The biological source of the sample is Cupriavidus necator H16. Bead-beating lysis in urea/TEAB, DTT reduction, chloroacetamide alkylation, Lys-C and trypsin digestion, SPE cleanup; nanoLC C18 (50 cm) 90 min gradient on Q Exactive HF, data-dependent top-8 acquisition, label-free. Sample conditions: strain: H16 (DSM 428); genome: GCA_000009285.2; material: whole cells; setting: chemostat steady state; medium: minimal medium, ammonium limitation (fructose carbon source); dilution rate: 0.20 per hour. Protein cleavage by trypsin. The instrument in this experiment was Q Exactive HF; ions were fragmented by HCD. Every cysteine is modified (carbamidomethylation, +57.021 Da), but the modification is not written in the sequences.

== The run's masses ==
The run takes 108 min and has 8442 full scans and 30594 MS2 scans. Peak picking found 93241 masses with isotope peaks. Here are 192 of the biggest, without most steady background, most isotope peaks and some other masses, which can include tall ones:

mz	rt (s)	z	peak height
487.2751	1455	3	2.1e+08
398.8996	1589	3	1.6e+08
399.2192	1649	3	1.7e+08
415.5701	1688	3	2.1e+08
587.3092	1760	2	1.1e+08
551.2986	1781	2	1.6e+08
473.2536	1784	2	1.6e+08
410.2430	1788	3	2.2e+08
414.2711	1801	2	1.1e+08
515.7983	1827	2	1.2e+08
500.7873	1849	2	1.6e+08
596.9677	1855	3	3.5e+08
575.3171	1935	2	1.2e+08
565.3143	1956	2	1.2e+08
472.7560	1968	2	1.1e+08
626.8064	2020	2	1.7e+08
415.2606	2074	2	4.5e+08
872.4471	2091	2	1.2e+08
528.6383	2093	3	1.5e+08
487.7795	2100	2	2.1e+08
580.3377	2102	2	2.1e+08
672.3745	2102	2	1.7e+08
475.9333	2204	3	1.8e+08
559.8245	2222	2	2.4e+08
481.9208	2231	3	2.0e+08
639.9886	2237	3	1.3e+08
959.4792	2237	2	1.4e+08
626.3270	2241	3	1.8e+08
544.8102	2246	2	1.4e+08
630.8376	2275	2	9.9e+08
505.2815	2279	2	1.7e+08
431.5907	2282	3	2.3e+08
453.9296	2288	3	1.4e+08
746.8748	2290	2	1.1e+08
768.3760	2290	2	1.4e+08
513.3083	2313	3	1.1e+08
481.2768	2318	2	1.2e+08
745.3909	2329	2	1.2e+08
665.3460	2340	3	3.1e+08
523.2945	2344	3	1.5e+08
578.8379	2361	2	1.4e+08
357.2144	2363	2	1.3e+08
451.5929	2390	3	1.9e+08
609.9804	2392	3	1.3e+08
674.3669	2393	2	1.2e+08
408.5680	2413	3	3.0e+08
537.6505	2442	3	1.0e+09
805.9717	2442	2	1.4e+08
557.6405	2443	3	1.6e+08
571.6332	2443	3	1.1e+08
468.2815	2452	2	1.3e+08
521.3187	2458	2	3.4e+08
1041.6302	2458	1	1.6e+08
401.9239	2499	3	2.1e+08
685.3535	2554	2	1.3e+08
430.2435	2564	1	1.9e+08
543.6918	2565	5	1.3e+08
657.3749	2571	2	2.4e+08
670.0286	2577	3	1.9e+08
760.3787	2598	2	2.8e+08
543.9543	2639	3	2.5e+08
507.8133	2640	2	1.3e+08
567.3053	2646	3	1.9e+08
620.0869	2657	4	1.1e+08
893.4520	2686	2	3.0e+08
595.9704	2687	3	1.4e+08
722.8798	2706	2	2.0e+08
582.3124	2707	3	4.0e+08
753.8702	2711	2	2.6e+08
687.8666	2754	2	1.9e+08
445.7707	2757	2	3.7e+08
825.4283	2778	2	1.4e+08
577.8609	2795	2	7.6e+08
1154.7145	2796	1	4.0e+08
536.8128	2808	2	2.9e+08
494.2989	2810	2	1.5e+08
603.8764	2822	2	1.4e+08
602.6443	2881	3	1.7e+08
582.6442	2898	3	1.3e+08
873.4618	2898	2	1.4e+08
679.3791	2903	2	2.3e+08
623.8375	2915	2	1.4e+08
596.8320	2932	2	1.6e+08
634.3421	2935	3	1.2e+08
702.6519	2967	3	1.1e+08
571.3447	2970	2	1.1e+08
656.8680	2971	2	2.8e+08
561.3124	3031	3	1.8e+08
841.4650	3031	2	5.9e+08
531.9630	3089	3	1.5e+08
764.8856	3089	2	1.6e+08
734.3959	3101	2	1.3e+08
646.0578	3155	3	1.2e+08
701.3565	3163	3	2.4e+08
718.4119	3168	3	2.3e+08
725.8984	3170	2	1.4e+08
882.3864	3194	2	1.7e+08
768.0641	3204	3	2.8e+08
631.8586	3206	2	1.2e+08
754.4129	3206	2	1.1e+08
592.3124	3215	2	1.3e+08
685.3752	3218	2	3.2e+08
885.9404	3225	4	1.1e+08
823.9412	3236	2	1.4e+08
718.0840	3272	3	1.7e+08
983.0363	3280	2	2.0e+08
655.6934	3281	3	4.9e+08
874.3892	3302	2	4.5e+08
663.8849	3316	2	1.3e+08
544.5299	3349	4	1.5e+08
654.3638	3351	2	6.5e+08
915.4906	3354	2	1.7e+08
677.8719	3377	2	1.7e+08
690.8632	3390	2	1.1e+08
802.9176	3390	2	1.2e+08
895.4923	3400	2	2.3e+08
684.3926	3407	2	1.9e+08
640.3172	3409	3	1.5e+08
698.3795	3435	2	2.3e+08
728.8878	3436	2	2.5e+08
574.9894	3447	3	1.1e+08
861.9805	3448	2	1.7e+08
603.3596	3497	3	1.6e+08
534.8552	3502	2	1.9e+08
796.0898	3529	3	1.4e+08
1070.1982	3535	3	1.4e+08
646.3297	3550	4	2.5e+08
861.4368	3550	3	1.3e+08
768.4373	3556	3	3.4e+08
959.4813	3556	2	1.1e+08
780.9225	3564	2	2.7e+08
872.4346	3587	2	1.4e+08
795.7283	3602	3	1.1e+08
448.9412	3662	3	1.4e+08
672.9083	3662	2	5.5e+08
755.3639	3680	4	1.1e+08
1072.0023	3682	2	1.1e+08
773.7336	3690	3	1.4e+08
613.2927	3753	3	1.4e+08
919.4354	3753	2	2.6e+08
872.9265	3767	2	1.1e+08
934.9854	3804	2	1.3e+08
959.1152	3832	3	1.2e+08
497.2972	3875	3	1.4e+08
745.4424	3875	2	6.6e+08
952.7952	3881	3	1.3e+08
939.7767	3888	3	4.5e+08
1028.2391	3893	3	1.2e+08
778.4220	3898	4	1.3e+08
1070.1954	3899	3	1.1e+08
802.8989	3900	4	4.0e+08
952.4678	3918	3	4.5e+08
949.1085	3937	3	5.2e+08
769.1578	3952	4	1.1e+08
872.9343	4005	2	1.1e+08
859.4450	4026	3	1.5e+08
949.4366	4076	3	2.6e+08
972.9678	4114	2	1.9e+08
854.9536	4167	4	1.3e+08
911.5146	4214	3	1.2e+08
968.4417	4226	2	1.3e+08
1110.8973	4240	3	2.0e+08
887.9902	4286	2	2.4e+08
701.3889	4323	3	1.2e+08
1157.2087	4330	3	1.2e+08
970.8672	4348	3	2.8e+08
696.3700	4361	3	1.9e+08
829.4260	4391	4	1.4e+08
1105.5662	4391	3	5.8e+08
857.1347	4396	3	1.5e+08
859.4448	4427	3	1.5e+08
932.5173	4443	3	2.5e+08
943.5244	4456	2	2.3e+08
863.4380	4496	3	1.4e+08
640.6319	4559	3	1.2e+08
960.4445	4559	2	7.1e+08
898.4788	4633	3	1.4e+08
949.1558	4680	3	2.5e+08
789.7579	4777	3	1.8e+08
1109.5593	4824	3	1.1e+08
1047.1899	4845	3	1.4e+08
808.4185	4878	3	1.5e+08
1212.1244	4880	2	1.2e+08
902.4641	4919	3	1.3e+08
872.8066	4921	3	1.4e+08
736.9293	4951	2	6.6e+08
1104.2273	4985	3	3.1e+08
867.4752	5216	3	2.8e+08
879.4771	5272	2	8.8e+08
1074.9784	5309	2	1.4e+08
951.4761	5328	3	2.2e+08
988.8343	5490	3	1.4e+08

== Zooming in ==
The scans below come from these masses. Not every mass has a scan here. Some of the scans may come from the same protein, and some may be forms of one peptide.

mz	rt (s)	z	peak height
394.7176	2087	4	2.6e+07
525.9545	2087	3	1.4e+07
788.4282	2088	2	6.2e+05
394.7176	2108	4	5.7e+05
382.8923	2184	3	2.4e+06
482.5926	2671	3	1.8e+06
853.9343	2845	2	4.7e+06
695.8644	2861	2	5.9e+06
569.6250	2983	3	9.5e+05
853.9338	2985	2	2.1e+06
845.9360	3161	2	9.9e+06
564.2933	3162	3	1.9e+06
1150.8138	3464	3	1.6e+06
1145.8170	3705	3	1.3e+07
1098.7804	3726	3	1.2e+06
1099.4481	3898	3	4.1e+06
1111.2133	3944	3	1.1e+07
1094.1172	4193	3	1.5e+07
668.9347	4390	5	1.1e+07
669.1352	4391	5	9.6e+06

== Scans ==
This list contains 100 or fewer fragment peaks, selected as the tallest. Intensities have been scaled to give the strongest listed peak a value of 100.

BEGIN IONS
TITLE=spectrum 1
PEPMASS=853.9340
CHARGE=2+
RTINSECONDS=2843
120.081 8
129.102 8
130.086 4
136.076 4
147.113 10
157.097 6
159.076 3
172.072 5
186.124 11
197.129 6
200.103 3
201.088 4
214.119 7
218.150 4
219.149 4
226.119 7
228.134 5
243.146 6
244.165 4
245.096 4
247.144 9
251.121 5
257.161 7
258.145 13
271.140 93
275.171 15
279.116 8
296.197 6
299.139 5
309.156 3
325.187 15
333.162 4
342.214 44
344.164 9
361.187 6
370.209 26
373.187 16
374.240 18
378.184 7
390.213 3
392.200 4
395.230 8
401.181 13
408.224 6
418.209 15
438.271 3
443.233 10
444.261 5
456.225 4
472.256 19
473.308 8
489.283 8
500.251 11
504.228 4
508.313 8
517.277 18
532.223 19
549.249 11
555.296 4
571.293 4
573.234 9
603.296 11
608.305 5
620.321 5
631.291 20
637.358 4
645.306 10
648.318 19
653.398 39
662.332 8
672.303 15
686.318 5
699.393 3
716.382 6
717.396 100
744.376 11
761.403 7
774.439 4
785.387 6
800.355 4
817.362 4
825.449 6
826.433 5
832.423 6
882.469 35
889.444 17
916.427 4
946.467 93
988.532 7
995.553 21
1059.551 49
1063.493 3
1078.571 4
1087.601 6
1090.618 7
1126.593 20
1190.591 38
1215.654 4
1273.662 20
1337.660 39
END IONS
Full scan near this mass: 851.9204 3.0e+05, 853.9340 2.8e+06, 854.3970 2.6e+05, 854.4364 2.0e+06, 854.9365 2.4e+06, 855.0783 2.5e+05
Assignments: y1 (147.113), y2 (275.171), y3 (374.240), y4 (473.308), y6 (717.396), y7 (832.423), y8 (889.444), y9 (946.467), y10 (1059.551), y11 (1190.591), y12 (1337.660), b2 (157.097), b3 (271.140), b4 (370.209), b5 (517.277), b6 (648.318), b7 (761.403), y1-NH3 (130.086), y2-H2O (257.161), y2-NH3 (258.145), y6-CH4SO (653.398), y8-CH4SO (825.449), y9-CH4SO (882.469), y10-CH4SO (995.553), y11-CH4SO (1126.593), y12-CH4SO (1273.662), b5-NH3 (500.251), b6-NH3 (631.291), b7-NH3 (744.376), a2 (129.102), a3 (243.146), a4 (342.214), a5 (489.283), a6 (620.321), internal-GN (172.072), internal-NV-CO (186.124), internal-NV (214.119), internal-VF-CO (219.149), internal-VQ (228.134), internal-PM(ox) (245.096), internal-VF (247.144), internal-FM-CO (251.121), internal-FM (279.116), internal-PM(ox)V (344.164), internal-NVF (361.187), internal-VFM (378.184), internal-FMI (392.200), internal-GNVF (418.209), internal-PM(ox)VV (443.233), internal-PM(ox)VVQ (571.293), F immonium (120.081)
ID: VGNVFMIGGDPM(ox)VVQK
Confidence: confident, 99%
Source protein: Elongation factor P (efp, Q0K8N9)

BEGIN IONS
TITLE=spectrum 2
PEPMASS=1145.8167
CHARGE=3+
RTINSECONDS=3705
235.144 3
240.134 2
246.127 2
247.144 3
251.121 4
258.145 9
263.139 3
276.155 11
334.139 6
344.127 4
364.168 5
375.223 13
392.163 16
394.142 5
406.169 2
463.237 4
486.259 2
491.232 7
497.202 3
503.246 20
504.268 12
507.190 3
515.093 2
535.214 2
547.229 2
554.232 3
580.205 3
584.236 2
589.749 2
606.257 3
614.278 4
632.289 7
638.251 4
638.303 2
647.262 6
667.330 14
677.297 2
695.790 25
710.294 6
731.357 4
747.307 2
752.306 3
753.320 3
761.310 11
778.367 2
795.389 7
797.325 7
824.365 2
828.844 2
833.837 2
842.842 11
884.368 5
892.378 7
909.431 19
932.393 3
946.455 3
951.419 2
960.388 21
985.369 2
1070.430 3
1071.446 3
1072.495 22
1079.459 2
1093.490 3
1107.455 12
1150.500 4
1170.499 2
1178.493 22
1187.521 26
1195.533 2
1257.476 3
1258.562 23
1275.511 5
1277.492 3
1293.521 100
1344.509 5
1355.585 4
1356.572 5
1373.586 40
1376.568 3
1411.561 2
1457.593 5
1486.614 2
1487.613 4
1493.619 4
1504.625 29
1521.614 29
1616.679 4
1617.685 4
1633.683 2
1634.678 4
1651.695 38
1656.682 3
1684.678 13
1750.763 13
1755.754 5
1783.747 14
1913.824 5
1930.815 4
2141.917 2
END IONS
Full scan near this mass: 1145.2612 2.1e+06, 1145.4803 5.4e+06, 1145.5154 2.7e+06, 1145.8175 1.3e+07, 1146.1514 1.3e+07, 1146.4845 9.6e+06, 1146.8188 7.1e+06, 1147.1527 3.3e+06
Assignments: y2 (276.155), y3 (375.223), y4 (504.268), y5 (667.330), y6 (795.389), y7 (909.431), y8 (1072.495), y9 (1187.521), y10 (1258.562), y11 (1373.586), y12 (1504.625), y13 (1651.695), y14 (1750.763), y15 (1913.824), y17 (2141.917), b4 (547.229), b5 (710.294), b6 (797.325), b7 (960.388), b8 (1107.455), b8²⁺ (554.232), b9 (1178.493), b9²⁺ (589.749), b10 (1293.521), b10²⁺ (647.262), b11²⁺ (695.790), b12 (1521.614), b12²⁺ (761.310), b13 (1684.678), b13²⁺ (842.842), b14 (1783.747), b14²⁺ (892.378), b15 (1930.815), y2-H2O (258.145), y4-H2O (486.259), y6-NH3 (778.367), y9-NH3 (1170.499), y11-H2O (1355.585), y12-H2O (1486.614), y12-NH3 (1487.613), y13-H2O (1633.683), y13-NH3 (1634.678), b10-H2O (1275.511), b12-H2O²⁺ (752.306), b13-H2O²⁺ (833.837), a7 (932.393), a8 (1079.459), a9 (1150.500), a12 (1493.619), a13 (1656.682), a14 (1755.754), internal-YV-CO (235.144), internal-VF (247.144), internal-YV (263.139), internal-FAD (334.139), internal-DPM (344.127), internal-PMY (392.163), internal-FMD (394.142), internal-YNQ (406.169), internal-PMYV (491.232), internal-YFAD (497.202), internal-DPMY (507.190), internal-NQYE (535.214), internal-PMYVF (638.303)
ID: RECTYSYFADPMYVFMDADYNQYEVEK isolated at M+1
Confidence: confident, 99%
Source protein: Elongation factor P (efp, Q0K8N9)

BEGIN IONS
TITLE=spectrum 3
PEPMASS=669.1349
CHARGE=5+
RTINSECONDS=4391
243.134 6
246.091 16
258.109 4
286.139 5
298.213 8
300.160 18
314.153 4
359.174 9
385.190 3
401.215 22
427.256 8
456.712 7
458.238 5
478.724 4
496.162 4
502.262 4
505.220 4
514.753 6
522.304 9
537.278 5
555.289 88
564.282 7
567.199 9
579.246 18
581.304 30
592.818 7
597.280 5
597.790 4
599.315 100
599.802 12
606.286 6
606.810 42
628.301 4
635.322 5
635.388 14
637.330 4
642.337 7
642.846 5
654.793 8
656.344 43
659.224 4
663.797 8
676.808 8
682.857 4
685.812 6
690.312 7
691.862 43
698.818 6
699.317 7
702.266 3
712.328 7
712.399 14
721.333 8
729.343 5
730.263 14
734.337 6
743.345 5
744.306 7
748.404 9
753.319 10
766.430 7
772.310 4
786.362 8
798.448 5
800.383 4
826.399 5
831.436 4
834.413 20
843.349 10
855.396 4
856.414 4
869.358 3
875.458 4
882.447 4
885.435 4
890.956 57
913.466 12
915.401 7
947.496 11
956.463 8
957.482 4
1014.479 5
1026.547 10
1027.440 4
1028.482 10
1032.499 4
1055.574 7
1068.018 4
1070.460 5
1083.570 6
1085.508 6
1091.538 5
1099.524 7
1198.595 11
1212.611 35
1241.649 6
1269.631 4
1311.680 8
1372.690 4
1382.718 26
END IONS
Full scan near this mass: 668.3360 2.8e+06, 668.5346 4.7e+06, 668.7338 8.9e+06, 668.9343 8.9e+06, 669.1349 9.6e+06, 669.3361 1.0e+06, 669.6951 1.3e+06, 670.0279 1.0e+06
Assignments: y14²⁺ (729.343), y29⁵⁺ (606.286), b10 (1083.570), b11 (1198.595), b11²⁺ (599.802), b12 (1311.680), b12²⁺ (656.344), b20-NH3²⁺ (1032.499), a10 (1055.574)
ID: LPTASDTRQLDLLGEEAAAQDAEPHKAPGEHA isolated at M+3
Confidence: possible, 40%
Source protein: ATPase (H16_A2973, Q0K7H2), if the peptide is right

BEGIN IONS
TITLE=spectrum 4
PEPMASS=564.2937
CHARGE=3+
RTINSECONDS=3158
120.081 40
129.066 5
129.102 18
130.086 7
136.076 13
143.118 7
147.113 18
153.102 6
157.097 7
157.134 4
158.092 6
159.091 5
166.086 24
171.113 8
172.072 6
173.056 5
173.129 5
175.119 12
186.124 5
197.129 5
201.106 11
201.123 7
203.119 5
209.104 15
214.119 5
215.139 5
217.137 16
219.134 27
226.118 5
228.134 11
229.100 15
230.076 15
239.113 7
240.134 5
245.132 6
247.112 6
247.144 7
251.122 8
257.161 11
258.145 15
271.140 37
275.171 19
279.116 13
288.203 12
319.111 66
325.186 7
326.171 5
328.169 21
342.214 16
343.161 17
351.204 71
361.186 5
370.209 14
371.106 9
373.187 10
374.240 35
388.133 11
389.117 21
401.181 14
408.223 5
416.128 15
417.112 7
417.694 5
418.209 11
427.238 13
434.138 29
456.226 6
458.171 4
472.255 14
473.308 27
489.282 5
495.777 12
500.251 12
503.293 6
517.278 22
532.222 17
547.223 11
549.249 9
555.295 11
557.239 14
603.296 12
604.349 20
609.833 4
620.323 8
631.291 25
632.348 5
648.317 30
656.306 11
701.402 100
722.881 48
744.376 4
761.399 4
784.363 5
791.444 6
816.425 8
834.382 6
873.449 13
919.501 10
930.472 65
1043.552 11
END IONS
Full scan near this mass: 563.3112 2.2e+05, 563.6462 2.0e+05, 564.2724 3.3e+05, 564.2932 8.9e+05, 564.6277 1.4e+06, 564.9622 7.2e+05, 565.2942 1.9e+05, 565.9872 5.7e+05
Against scan 1, this peptide measures about 15.99 Da lighter. The peaks in common include that scan's b4, b5, b6, b7, y1, y2, y3 and y4. Shifted by that mass: that scan's y6 to 701.402, y7 to 816.425, y8 to 873.449, y9 to 930.472, y10 to 1043.552.
Assignments: y1 (147.113), y2 (275.171), y3 (374.240), y4 (473.308), y5 (604.349), y6 (701.402), y6²⁺ (351.204), y7 (816.425), y8 (873.449), y9 (930.472), y10 (1043.552), b2 (157.097), b3 (271.140), b4 (370.209), b5 (517.278), b6 (648.317), b7 (761.399), y1-NH3 (130.086), y2-H2O (257.161), y2-NH3 (258.145), b5-NH3 (500.251), b6-NH3 (631.291), b7-NH3 (744.376), a2 (129.102), a4 (342.214), a5 (489.282), a6 (620.323), internal-IG-CO (143.118), internal-IG (171.113), internal-GN (172.072), internal-GD (173.056), internal-NV-CO (186.124), internal-PM-CO (201.106), internal-NV (214.119), internal-MI-CO (217.137), internal-VQ (228.134), internal-PM (229.100), internal-GGD (230.076), internal-MI (245.132), internal-VF (247.144), internal-FM-CO (251.122), internal-FM (279.116), internal-PMV (328.169), internal-IGGD (343.161), internal-NVF (361.186), internal-GNVF (418.209), internal-PMVV (427.238), internal-PMVVQ (555.295), F immonium (120.081)
ID: VGNVFMIGGDPMVVQK
Confidence: confident, 99%
Source protein: Elongation factor P (efp, Q0K8N9)

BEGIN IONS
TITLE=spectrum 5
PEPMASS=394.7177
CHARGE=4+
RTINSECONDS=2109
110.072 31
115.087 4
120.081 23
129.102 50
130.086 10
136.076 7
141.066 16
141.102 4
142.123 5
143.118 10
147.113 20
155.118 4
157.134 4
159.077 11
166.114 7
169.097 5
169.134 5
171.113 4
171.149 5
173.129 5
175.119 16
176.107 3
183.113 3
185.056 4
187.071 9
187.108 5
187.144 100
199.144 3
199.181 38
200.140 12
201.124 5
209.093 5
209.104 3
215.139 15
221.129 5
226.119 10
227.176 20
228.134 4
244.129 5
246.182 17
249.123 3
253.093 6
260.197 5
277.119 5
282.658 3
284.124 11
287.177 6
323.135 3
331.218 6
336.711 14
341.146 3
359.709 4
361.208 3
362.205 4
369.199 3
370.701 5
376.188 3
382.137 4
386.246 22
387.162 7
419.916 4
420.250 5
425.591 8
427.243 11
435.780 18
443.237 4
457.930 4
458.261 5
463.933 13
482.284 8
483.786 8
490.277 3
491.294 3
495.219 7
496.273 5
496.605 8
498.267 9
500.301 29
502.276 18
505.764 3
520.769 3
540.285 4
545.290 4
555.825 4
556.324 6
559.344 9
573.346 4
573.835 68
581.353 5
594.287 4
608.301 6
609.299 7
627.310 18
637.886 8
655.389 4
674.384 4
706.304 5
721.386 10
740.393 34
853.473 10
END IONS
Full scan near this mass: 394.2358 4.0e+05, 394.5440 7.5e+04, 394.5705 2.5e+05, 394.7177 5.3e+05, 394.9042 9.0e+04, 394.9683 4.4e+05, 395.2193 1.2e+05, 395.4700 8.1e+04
Assignments: y1 (175.119), y2 (331.218), y2²⁺ (166.114), y4 (573.346), y4²⁺ (287.177), y5²⁺ (336.711), y6²⁺ (386.246), y7²⁺ (435.780), y8²⁺ (500.301), y9²⁺ (573.835), y10²⁺ (637.886), y10³⁺ (425.591), y11³⁺ (463.933), y12³⁺ (502.276), b2 (187.071), b6 (706.304), y3-NH3 (443.237), y4-NH3 (556.324), y5-NH3 (655.389), y8-H2O²⁺ (491.294), a2 (159.077), internal-FEV (376.188), F immonium (120.081)
ID: ADDKFEVVVLERR
Confidence: confident, 99%
Source protein: Elongation factor P (efp, Q0K8N9)

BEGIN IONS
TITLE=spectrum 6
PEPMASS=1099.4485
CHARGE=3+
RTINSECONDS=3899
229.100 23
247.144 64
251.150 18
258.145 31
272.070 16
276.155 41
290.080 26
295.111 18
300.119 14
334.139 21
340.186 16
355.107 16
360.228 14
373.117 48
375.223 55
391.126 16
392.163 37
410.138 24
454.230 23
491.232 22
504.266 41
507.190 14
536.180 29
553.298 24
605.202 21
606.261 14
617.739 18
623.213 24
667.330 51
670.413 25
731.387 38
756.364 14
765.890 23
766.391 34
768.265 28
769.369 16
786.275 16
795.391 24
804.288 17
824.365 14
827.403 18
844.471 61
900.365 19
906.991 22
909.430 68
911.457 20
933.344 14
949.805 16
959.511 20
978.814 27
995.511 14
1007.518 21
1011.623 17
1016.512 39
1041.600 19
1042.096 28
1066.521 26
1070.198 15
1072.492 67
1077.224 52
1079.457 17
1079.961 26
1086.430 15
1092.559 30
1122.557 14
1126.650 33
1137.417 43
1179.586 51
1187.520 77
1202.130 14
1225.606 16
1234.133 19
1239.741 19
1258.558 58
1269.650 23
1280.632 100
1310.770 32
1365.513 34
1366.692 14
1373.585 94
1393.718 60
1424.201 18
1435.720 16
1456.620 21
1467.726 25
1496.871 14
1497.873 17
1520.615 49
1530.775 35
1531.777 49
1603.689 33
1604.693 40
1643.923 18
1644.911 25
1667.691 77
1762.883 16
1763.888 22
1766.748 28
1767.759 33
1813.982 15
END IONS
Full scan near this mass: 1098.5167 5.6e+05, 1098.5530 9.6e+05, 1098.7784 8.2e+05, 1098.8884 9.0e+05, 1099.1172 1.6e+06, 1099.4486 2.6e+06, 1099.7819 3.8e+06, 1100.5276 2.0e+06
Assignments: y2 (276.155), y3 (375.223), y4 (504.266), y5 (667.330), y6 (795.391), y7 (909.430), y8 (1072.492), y9 (1187.520), y10 (1258.558), y11 (1373.585), y12 (1520.615), y13 (1667.691), y14 (1766.748), y17²⁺ (1079.457), b2 (290.080), b3 (391.126), b6 (804.288), b9 (1137.417), b11 (1365.513), y2-H2O (258.145), y12-CH4SO (1456.620), y13-CH4SO (1603.689), b2-H2O (272.070), b3-H2O (373.117), b4-H2O (536.180), b5-H2O (623.213), b6-H2O (786.275), b7-H2O (933.344), internal-FAD (334.139), internal-PMY (392.163), internal-FM(ox)D (410.138), internal-PMYV (491.232), internal-DPMY (507.190), y17²⁺ isotope (1079.961), y13-CH4SO isotope (1604.693), y14 isotope (1767.759)
ID: ECTYSYFADPMYVFM(ox)DADYNQYEVEK isolated at M+2
Confidence: confident, 99%
Source protein: Elongation factor P (efp, Q0K8N9)

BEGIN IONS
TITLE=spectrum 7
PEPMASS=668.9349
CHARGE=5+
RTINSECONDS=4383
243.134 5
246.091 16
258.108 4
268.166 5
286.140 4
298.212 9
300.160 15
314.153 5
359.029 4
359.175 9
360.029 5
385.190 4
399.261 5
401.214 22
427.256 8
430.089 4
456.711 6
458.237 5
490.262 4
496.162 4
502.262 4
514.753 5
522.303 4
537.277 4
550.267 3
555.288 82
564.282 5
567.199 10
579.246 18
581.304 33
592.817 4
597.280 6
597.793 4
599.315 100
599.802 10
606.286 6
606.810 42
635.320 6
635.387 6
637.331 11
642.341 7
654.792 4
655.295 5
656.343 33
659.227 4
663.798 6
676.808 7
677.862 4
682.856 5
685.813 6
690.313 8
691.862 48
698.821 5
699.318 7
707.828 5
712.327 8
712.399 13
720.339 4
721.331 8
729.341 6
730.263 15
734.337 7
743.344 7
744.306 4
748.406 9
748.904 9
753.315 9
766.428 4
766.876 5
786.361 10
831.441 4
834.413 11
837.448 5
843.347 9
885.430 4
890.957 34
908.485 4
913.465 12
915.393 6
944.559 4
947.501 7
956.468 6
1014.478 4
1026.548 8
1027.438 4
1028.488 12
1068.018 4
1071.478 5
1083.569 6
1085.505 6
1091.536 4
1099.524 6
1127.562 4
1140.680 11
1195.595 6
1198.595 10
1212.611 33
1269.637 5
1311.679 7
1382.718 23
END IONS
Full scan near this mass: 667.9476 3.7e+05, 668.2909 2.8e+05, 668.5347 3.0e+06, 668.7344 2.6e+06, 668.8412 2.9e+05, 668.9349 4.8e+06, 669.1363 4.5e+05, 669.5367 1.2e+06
Assignments: y14²⁺ (729.341), y29⁵⁺ (606.286), b10 (1083.569), b11 (1198.595), b11²⁺ (599.802), b12 (1311.679), b12²⁺ (656.343)
ID: LPTASDTRQLDLLGEEAAAQDAEPHKAPGEHA isolated at M+2
Confidence: unlikely, 30%
Source protein: ATPase (H16_A2973, Q0K7H2), if the peptide is right

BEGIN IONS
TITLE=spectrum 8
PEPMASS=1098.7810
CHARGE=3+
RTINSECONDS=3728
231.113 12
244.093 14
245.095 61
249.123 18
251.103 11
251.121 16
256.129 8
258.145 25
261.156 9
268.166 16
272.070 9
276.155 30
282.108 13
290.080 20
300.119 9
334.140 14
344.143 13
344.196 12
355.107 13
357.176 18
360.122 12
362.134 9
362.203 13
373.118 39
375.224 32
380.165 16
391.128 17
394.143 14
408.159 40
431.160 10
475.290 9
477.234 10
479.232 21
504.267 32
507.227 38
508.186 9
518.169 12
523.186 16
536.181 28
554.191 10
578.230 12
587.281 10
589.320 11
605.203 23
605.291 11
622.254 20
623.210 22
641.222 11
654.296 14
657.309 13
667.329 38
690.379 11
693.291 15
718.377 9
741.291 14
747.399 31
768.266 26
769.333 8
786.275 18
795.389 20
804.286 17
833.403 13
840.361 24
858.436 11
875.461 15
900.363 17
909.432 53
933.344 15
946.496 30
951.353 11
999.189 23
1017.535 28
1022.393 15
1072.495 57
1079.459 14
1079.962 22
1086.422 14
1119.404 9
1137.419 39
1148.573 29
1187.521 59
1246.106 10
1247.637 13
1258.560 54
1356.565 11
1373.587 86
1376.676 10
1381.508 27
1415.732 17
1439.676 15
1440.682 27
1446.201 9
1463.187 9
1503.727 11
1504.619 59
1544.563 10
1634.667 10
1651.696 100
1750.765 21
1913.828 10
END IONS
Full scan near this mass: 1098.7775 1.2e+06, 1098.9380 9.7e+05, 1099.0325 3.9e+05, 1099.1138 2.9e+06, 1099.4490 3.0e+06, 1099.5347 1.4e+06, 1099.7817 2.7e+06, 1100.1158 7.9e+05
Assignments: y2 (276.155), y3 (375.224), y4 (504.267), y5 (667.329), y6 (795.389), y7 (909.432), y8 (1072.495), y9 (1187.521), y10 (1258.560), y11 (1373.587), y12 (1504.619), y13 (1651.696), y14 (1750.765), y15 (1913.828), y17²⁺ (1079.459), b2 (290.080), b3 (391.128), b4 (554.191), b5 (641.222), b6 (804.286), b7 (951.353), b8 (1022.393), b9 (1137.419), b11 (1381.508), b12 (1544.563), y2-H2O (258.145), y11-NH3 (1356.565), y13-NH3 (1634.667), b2-H2O (272.070), b3-H2O (373.118), b4-H2O (536.181), b5-H2O (623.210), b6-H2O (786.275), b7-H2O (933.344), b9-H2O (1119.404), internal-PM(ox) (245.095), internal-YS (251.103), internal-FAD (334.140), internal-DPM(ox) (360.122), internal-FMD (394.143), internal-PM(ox)Y (408.159), internal-ADPM(ox) (431.160), internal-PM(ox)YV (507.227), internal-DPM(ox)Y (523.186), internal-PM(ox)YVF (654.296), y17²⁺ isotope (1079.962)
ID: ECTYSYFADPM(ox)YVFMDADYNQYEVEK
Confidence: confident, 99%
Source protein: Elongation factor P (efp, Q0K8N9)

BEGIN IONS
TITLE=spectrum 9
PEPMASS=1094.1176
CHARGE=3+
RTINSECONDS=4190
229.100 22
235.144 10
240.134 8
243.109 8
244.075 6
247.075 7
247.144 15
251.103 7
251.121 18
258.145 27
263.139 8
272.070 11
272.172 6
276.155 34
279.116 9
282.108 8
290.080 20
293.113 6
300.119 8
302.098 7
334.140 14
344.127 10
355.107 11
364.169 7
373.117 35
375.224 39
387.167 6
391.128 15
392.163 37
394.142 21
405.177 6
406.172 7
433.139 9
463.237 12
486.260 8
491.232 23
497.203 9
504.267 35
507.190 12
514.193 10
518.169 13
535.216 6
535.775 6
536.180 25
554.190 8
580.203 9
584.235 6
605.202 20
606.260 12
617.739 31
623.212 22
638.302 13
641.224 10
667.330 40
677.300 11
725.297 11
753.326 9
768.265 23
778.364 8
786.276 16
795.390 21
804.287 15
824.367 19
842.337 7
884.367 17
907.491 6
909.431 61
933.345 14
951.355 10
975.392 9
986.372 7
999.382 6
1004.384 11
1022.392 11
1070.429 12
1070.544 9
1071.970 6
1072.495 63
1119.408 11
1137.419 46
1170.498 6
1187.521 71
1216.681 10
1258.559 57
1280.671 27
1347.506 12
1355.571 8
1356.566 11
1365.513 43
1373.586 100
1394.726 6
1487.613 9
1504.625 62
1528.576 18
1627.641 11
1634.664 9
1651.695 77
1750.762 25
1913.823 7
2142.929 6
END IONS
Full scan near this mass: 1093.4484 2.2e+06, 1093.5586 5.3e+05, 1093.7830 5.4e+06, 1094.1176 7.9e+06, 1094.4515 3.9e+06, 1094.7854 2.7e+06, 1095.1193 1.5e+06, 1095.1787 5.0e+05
Assignments: y2 (276.155), y3 (375.224), y4 (504.267), y5 (667.330), y6 (795.390), y7 (909.431), y8 (1072.495), y9 (1187.521), y10 (1258.559), y11 (1373.586), y12 (1504.625), y13 (1651.695), y14 (1750.762), y15 (1913.823), b2 (290.080), b3 (391.128), b4 (554.190), b5 (641.224), b6 (804.287), b7 (951.355), b8 (1022.392), b9 (1137.419), b11 (1365.513), b12 (1528.576), b13 (1627.641), y2-H2O (258.145), y4-H2O (486.260), y6-NH3 (778.364), y9-NH3 (1170.498), y11-H2O (1355.571), y11-NH3 (1356.566), y13-NH3 (1634.664), b2-H2O (272.070), b3-H2O (373.117), b4-H2O (536.180), b5-H2O (623.212), b6-H2O (786.276), b7-H2O (933.345), b8-H2O (1004.384), b9-H2O (1119.408), b11-H2O (1347.506), internal-PM (229.100), internal-YV-CO (235.144), internal-NQ (243.109), internal-MD (247.075), internal-VF (247.144), internal-YS (251.103), internal-FM-CO (251.121), internal-YV (263.139), internal-FM (279.116), internal-YE (293.113), internal-DAD (302.098), internal-FAD (334.140), internal-DPM (344.127), internal-PMY (392.163), internal-FMD (394.142), internal-YNQ (406.172), internal-MDAD (433.139), internal-PMYV (491.232), internal-YFAD (497.203), internal-DPMY (507.190), internal-NQYE (535.216), internal-PMYVF (638.302)
ID: ECTYSYFADPMYVFMDADYNQYEVEK isolated at M+2
Confidence: confident, 99%
Source protein: Elongation factor P (efp, Q0K8N9)

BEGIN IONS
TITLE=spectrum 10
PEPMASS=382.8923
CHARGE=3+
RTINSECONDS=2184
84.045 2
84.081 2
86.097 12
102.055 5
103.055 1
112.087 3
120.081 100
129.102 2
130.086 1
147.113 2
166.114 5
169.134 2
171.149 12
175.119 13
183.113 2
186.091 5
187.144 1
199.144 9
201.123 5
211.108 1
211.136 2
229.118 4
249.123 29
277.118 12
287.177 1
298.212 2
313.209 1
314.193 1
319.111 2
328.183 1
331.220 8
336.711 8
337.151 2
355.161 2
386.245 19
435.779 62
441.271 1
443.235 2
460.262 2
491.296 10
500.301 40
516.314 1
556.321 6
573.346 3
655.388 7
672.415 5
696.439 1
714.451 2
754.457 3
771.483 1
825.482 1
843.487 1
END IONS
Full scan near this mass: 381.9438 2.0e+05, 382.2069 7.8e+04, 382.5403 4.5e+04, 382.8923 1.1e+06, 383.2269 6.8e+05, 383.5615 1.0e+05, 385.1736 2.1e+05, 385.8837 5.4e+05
Compared with scan 5, this peptide measures about 429.19 Da lighter. Shared peaks include that scan's y2, y2²⁺, y4, y4²⁺, y5²⁺, y6²⁺, y7²⁺ and y8²⁺. Shifted by that mass: that scan's b6 to 277.118 (b2 here).
Assignments: y1 (175.119), y2 (331.220), y2²⁺ (166.114), y3 (460.262), y4 (573.346), y4²⁺ (287.177), y5 (672.415), y5²⁺ (336.711), y6 (771.483), y6²⁺ (386.245), y7²⁺ (435.779), y8²⁺ (500.301), b2 (277.118), y2-H2O (313.209), y2-NH3 (314.193), y3-NH3 (443.235), y5-NH3 (655.388), y6-NH3 (754.457), y8-H2O²⁺ (491.296), a2 (249.123), internal-VV-CO (171.149), internal-VV (199.144), internal-EV-CO (201.123), internal-EV-H2O (211.108), internal-EV (229.118), internal-VVV (298.212), internal-VVLE (441.271), E-H2O immonium (84.045), L/I immonium (86.097), E immonium (102.055), R-NH3 immonium (112.087), F immonium (120.081)
ID: FEVVVLERR
Confidence: confident, 99%
Source protein: Elongation factor P (efp, Q0K8N9)

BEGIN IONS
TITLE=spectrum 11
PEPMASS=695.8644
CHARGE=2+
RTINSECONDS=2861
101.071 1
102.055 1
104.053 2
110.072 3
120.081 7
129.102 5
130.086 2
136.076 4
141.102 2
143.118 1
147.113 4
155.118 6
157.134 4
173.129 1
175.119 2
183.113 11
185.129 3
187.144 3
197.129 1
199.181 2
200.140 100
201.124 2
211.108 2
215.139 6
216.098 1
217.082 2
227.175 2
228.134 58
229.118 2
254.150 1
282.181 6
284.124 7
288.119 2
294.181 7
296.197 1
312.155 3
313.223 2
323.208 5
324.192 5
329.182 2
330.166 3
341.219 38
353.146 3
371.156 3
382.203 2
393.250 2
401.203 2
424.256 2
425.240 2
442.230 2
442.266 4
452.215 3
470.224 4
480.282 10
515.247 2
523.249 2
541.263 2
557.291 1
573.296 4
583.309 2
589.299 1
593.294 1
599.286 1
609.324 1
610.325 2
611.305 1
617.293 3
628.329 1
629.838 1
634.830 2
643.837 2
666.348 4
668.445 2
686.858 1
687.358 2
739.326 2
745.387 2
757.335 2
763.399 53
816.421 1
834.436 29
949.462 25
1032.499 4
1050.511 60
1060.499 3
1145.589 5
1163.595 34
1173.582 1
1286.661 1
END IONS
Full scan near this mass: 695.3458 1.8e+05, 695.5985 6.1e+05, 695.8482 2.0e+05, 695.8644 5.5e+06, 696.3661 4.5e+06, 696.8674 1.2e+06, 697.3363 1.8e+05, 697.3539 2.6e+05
Assignments: y1 (147.113), y2 (294.181), y3 (393.250), y4 (480.282), y5 (609.324), y6 (666.348), y7 (763.399), y7²⁺ (382.203), y8 (834.436), y9 (949.462), y10 (1050.511), y11 (1163.595), b2 (228.134), b3 (341.219), b4 (442.266), b5 (557.291), b6 (628.329), y1-H2O (129.102), y1-NH3 (130.086), y7-H2O (745.387), y8-H2O (816.421), y10-H2O (1032.499), y11-H2O (1145.589), y11-H2O²⁺ (573.296), y12-H2O²⁺ (629.838), b2-NH3 (211.108), b3-H2O (323.208), b3-NH3 (324.192), b4-H2O (424.256), b4-NH3 (425.240), b6-H2O (610.325), b6-NH3 (611.305), a2 (200.140), a3 (313.223), precursor-H2O²⁺ (686.858), precursor-NH3²⁺ (687.358), internal-LT-CO (187.144), internal-LT-H2O (197.129), internal-LL-CO (199.181), internal-LT (215.139), internal-TD (217.082), internal-LL (227.175), internal-DAP (284.124), internal-TDA (288.119), internal-LTD-H2O (312.155), internal-LTD (330.166), internal-PGES (371.156), internal-LTDA (401.203), internal-PGESV (470.224), internal-PGESVF (617.293), E immonium (102.055), F immonium (120.081)
ID: NLLTDAPGESVFK
Confidence: confident, 99%
Source protein: Elongation factor P (efp, Q0K8N9)

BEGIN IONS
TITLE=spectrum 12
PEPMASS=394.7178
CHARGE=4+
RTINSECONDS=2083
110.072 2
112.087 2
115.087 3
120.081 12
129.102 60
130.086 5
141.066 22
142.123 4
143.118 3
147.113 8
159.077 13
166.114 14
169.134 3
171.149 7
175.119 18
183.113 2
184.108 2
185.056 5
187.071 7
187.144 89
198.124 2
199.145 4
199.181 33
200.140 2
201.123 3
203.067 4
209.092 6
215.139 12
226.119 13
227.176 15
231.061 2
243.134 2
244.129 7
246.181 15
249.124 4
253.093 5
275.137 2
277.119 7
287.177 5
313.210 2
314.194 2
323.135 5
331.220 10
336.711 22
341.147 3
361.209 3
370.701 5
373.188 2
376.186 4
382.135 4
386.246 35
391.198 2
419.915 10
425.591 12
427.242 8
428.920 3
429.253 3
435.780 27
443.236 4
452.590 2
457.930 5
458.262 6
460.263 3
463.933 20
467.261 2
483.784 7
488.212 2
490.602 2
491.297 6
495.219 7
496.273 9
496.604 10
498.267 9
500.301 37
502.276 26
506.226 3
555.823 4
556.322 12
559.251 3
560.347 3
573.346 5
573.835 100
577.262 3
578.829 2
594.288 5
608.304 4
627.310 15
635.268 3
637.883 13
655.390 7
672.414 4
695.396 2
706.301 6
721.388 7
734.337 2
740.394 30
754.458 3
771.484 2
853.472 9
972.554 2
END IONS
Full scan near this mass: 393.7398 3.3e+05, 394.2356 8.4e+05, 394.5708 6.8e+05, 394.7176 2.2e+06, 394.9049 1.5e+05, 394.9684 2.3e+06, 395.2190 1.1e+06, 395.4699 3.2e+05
The same precursor as scan 5 and at about the same time. Shared peaks include that scan's y6²⁺, y7²⁺, y8²⁺, y9²⁺, y10²⁺, y10³⁺, y11³⁺ and y12³⁺.
Assignments: y1 (175.119), y2 (331.220), y2²⁺ (166.114), y3 (460.263), y4 (573.346), y4²⁺ (287.177), y5 (672.414), y5²⁺ (336.711), y6 (771.484), y6²⁺ (386.246), y7²⁺ (435.780), y8²⁺ (500.301), y9²⁺ (573.835), y10²⁺ (637.883), y10³⁺ (425.591), y11²⁺ (695.396), y11³⁺ (463.933), y12³⁺ (502.276), b2 (187.071), b5 (577.262), b6 (706.301), y2-H2O (313.210), y2-NH3 (314.194), y3-NH3 (443.236), y4-NH3 (556.322), y5-NH3 (655.390), y6-NH3 (754.458), y8-H2O²⁺ (491.297), b5-H2O (559.251), a2 (159.077), internal-VV-CO (171.149), internal-VV (199.145), internal-DD-CO (203.067), internal-LE-CO (215.139), internal-DD (231.061), internal-LE (243.134), internal-DK (244.129), internal-FE-CO (249.124), internal-FE (277.119), internal-FEV (376.186), internal-DKF (391.198), internal-DDKF (506.226), R-NH3 immonium (112.087), F immonium (120.081)
ID: ADDKFEVVVLERR
Confidence: confident, 99%
Source protein: Elongation factor P (efp, Q0K8N9)

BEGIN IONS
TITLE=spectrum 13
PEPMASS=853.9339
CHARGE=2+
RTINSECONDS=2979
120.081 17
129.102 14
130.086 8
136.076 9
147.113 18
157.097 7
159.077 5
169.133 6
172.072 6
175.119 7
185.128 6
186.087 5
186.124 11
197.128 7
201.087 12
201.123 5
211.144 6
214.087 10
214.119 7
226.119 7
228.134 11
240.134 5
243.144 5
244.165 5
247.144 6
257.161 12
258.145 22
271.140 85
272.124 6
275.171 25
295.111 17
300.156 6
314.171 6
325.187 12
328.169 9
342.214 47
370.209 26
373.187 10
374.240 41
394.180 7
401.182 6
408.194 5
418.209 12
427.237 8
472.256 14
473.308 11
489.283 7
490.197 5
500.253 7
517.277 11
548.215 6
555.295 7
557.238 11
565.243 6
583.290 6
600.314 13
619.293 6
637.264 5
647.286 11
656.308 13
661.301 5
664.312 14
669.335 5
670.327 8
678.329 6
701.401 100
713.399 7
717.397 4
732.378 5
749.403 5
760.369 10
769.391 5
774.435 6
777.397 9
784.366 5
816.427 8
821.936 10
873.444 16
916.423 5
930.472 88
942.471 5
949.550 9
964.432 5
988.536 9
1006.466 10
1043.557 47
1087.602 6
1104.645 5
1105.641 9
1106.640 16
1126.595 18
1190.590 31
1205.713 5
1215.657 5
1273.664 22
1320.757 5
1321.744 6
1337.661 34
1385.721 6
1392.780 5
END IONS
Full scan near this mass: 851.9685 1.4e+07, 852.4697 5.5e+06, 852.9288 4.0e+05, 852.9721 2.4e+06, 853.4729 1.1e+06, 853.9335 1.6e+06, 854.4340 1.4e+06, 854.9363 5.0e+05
Same precursor as scan 1, but 2 min later. A modification may sit on another residue here, which would move the fragments between the two sites. Shared peaks include scan 1's b4, b5, y1, y2, y3, y4, y11 and y12.
Assignments: y1 (147.113), y2 (275.171), y3 (374.240), y4 (473.308), y6 (701.401), y7 (816.427), y8 (873.444), y9 (930.472), y10 (1043.557), y11 (1190.590), y12 (1337.661), y12²⁺ (669.335), b2 (157.097), b3 (271.140), b4 (370.209), b5 (517.277), b6 (664.312), b7 (777.397), b10 (1006.466), y1-NH3 (130.086), y2-H2O (257.161), y2-NH3 (258.145), y11-CH4SO (1126.595), y12-CH4SO (1273.664), b5-NH3 (500.253), b6-CH4SO (600.314), b6-NH3 (647.286), b7-CH4SO (713.399), b7-NH3 (760.369), b10-CH4SO (942.471), a2 (129.102), a3 (243.144), a4 (342.214), a5 (489.283), a7 (749.403), precursor-CH4SO²⁺ (821.936), internal-GN (172.072), internal-NV-CO (186.124), internal-NV (214.119), internal-VQ (228.134), internal-VF (247.144), internal-FM(ox) (295.111), internal-PMV (328.169), internal-VFM(ox) (394.180), internal-FM(ox)I (408.194), internal-GNVF (418.209), internal-PMVV (427.237), internal-PMVVQ (555.295), F immonium (120.081)
ID: VGNVFM(ox)IGGDPMVVQK
Confidence: confident, 99%
Source protein: Elongation factor P (efp, Q0K8N9)

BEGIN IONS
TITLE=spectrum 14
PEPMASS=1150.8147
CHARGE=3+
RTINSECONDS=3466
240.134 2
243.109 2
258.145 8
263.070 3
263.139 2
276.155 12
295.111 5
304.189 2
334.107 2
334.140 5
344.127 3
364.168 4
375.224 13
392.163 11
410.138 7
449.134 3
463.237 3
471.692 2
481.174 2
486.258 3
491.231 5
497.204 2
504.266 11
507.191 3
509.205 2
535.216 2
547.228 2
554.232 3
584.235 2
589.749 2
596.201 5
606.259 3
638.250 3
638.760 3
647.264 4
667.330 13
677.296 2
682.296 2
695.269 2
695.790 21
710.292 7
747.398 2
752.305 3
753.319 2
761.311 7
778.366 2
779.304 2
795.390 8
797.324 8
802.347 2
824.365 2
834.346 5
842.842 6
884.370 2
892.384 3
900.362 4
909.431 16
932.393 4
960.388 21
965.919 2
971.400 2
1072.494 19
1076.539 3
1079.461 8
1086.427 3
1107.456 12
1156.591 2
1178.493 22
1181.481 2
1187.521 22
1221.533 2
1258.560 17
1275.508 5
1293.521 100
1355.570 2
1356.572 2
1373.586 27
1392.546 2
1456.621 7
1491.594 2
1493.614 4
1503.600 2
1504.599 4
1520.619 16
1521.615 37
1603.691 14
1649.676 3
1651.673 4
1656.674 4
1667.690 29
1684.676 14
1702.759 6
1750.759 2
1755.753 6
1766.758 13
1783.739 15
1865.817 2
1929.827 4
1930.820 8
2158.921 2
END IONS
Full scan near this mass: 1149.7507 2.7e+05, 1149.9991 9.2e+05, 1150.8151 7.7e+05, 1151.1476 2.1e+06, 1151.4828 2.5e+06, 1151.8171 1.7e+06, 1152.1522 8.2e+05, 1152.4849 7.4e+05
Against scan 8, this peptide measures about 156.10 Da heavier. The peaks in common include that scan's y5, y6, y7, y8, y9, y10, y11 and y17²⁺. Moved by the same mass: that scan's b3 to 547.228 (b4 here), b4 to 710.292 (b5 here), b5 to 797.324 (b6 here), b6 to 960.388 (b7 here), b7 to 1107.456 (b8 here).
Assignments: y2 (276.155), y3 (375.224), y4 (504.266), y5 (667.330), y6 (795.390), y7 (909.431), y8 (1072.494), y9 (1187.521), y10 (1258.560), y11 (1373.586), y12 (1520.619), y13 (1667.690), y13²⁺ (834.346), y14 (1766.758), y15 (1929.827), y17²⁺ (1079.461), b4 (547.228), b5 (710.292), b6 (797.324), b7 (960.388), b8 (1107.456), b8²⁺ (554.232), b9 (1178.493), b9²⁺ (589.749), b10 (1293.521), b10²⁺ (647.264), b11²⁺ (695.790), b12 (1521.615), b12²⁺ (761.311), b13 (1684.676), b13²⁺ (842.842), b14 (1783.739), b14²⁺ (892.384), b15 (1930.820), b15²⁺ (965.919), b22²⁺ (1392.546), y2-H2O (258.145), y4-H2O (486.258), y6-NH3 (778.366), y11-H2O (1355.570), y12-CH4SO (1456.621), y13-CH4SO (1603.691), y13-H2O (1649.676), y13-CH4SO²⁺ (802.347), y14-CH4SO (1702.759), y15-CH4SO (1865.817), b7-H2O²⁺ (471.692), b10-H2O (1275.508), b12-H2O (1503.600), b12-NH3 (1504.599), b12-H2O²⁺ (752.305), a5 (682.296), a7 (932.393), a12 (1493.614), a13 (1656.674), a14 (1755.753), internal-NQ (243.109), internal-M(ox)D (263.070), internal-YV (263.139), internal-MY (295.111), internal-M(ox)DA (334.107), internal-FAD (334.140), internal-DPM (344.127), internal-PMY (392.163), internal-FM(ox)D (410.138), internal-M(ox)DAD (449.134), internal-FM(ox)DA (481.174), internal-PMYV (491.231), internal-YFAD (497.204), internal-DPMY (507.191), internal-VFM(ox)D (509.205), internal-NQYE (535.216), y11-H2O isotope (1356.572)
ID: RECTYSYFADPMYVFM(ox)DADYNQYEVEK
Confidence: confident, 99%
Source protein: Elongation factor P (efp, Q0K8N9)

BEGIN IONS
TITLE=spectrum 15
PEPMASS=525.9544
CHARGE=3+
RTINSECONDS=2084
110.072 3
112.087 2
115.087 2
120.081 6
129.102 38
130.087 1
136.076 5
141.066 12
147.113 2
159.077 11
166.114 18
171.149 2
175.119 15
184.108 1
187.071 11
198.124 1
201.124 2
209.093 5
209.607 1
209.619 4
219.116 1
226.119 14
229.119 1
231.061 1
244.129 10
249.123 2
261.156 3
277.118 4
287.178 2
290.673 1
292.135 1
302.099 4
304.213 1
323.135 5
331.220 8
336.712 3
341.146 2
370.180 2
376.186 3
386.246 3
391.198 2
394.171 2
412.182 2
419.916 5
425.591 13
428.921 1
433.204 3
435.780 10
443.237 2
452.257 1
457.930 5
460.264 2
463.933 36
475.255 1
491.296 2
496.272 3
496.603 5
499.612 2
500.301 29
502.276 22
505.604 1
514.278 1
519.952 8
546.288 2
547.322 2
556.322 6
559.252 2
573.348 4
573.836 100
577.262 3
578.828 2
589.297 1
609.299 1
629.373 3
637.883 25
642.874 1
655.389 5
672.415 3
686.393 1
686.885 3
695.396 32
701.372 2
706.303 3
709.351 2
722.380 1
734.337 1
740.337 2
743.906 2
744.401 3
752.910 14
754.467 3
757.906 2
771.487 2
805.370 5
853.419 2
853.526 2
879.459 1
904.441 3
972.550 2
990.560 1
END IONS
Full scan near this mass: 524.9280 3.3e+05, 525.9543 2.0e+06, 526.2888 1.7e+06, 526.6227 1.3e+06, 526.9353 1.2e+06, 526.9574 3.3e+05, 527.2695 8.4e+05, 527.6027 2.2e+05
The same neutral mass as scan 5, in a different charge state and at about the same time. Shared peaks include scan 5's y6²⁺, y7²⁺, y8²⁺, y9²⁺, y10²⁺, y10³⁺, y11³⁺ and y12³⁺.
Assignments: y1 (175.119), y2 (331.220), y2²⁺ (166.114), y3 (460.264), y4 (573.348), y4²⁺ (287.178), y5 (672.415), y5²⁺ (336.712), y6 (771.487), y6²⁺ (386.246), y7²⁺ (435.780), y8²⁺ (500.301), y9²⁺ (573.836), y10²⁺ (637.883), y10³⁺ (425.591), y11²⁺ (695.396), y11³⁺ (463.933), y12²⁺ (752.910), y12³⁺ (502.276), b2 (187.071), b3 (302.099), b5 (577.262), b6 (706.303), b7 (805.370), b8 (904.441), b12²⁺ (701.372), y3-NH3 (443.237), y4-NH3 (556.322), y5-NH3 (655.389), y7-NH3 (853.526), y8-H2O²⁺ (491.296), y10-NH3²⁺ (629.373), y11-H2O²⁺ (686.393), y11-NH3²⁺ (686.885), y12-H2O²⁺ (743.906), y12-NH3²⁺ (744.401), b4-H2O (412.182), b5-H2O (559.252), a2 (159.077), precursor-H2O³⁺ (519.952), internal-EV-CO (201.124), internal-EV (229.119), internal-DD (231.061), internal-DK (244.129), internal-FE-CO (249.123), internal-FE (277.118), internal-FEV (376.186), internal-DKF (391.198), internal-FEVV (475.255), R-NH3 immonium (112.087), F immonium (120.081)
ID: ADDKFEVVVLERR
Confidence: confident, 99%
Source protein: Elongation factor P (efp, Q0K8N9)

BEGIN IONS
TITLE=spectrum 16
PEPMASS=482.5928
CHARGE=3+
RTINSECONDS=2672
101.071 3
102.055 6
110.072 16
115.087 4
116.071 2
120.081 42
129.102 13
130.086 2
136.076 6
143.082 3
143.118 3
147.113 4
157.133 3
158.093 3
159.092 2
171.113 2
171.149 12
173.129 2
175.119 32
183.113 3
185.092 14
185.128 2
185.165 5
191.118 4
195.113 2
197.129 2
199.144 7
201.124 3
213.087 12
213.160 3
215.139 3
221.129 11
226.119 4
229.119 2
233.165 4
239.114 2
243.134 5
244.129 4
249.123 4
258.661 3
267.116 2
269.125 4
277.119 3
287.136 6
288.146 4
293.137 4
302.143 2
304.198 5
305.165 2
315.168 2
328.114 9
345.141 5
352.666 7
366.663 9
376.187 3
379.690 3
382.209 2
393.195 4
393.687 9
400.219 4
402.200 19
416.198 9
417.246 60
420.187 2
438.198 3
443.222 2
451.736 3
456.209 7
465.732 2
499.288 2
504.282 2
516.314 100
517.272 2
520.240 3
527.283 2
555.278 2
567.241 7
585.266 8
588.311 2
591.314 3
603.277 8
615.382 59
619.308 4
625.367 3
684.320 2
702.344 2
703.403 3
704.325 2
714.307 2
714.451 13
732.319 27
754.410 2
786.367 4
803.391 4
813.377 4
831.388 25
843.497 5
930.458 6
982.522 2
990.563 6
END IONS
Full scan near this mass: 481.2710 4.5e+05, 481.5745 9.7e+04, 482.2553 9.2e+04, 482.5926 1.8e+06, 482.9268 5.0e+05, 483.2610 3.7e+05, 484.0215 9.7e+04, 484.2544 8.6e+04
Assignments: y1 (175.119), y3 (417.246), y4 (516.314), y4²⁺ (258.661), y5 (615.382), y6 (714.451), y7 (843.497), y8 (990.563), b2 (213.087), b3 (328.114), b4 (456.209), b5 (603.277), b5²⁺ (302.143), b6 (732.319), b6²⁺ (366.663), b7 (831.388), b7²⁺ (416.198), b8 (930.458), b8²⁺ (465.732), y1-NH3 (158.093), y2-NH3 (287.136), y3-NH3 (400.219), y4-NH3 (499.288), b4-H2O (438.198), b5-H2O (585.266), b5-H2O²⁺ (293.137), b6-H2O (714.307), b7-H2O (813.377), a2 (185.092), a6 (704.325), a7 (803.391), internal-VV-CO (171.149), internal-VL-CO (185.165), internal-VV (199.144), internal-EV-CO (201.124), internal-VL (213.160), internal-LE-CO (215.139), internal-EV (229.119), internal-LE (243.134), internal-DK (244.129), internal-FE-CO (249.123), internal-FE (277.119), internal-FEV (376.187), internal-KFEV (504.282), internal-DKFE (520.240), E immonium (102.055), F immonium (120.081)
ID: (+26)-ADDKFEVVVLER
Confidence: probable, 85%
Source protein: Elongation factor P (efp, Q0K8N9)

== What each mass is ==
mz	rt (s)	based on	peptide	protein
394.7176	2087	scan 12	ADDKFEVVVLERR	efp
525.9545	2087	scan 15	ADDKFEVVVLERR	efp
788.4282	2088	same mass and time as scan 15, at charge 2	ADDKFEVVVLERR	efp
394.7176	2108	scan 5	ADDKFEVVVLERR	efp
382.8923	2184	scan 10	FEVVVLERR	efp
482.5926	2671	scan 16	(+26)-ADDKFEVVVLER	efp
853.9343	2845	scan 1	VGNVFMIGGDPM(ox)VVQK	efp
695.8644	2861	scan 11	NLLTDAPGESVFK	efp
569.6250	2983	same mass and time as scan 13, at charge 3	VGNVFM(ox)IGGDPMVVQK	efp
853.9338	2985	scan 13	VGNVFM(ox)IGGDPMVVQK	efp
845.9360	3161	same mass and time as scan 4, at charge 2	VGNVFMIGGDPMVVQK	efp
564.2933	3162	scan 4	VGNVFMIGGDPMVVQK	efp
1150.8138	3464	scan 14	RECTYSYFADPMYVFM(ox)DADYNQYEVEK	efp
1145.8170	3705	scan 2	RECTYSYFADPMYVFMDADYNQYEVEK isolated at M+1	efp
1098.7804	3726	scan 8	ECTYSYFADPM(ox)YVFMDADYNQYEVEK	efp
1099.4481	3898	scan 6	ECTYSYFADPMYVFM(ox)DADYNQYEVEK isolated at M+2	efp
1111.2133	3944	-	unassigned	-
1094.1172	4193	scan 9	ECTYSYFADPMYVFMDADYNQYEVEK isolated at M+2	efp
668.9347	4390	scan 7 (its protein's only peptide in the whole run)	LPTASDTRQLDLLGEEAAAQDAEPHKAPGEHA isolated at M+2 (only a guess)	ATPase (Q0K7H2), if the peptide is right (rests on one peptide)
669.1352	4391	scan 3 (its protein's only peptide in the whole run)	LPTASDTRQLDLLGEEAAAQDAEPHKAPGEHA isolated at M+3 (only a guess)	ATPase (Q0K7H2), if the peptide is right (rests on one peptide)

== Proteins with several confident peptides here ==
- Scans 1, 2, 4, 5, 6, 8, 9, 10, 11, 12, 13, 14, 15 and 16: 7 peptides of Elongation factor P (efp, Q0K8N9). These scans cover residues 9-24 and 43-94 of its 186 residues.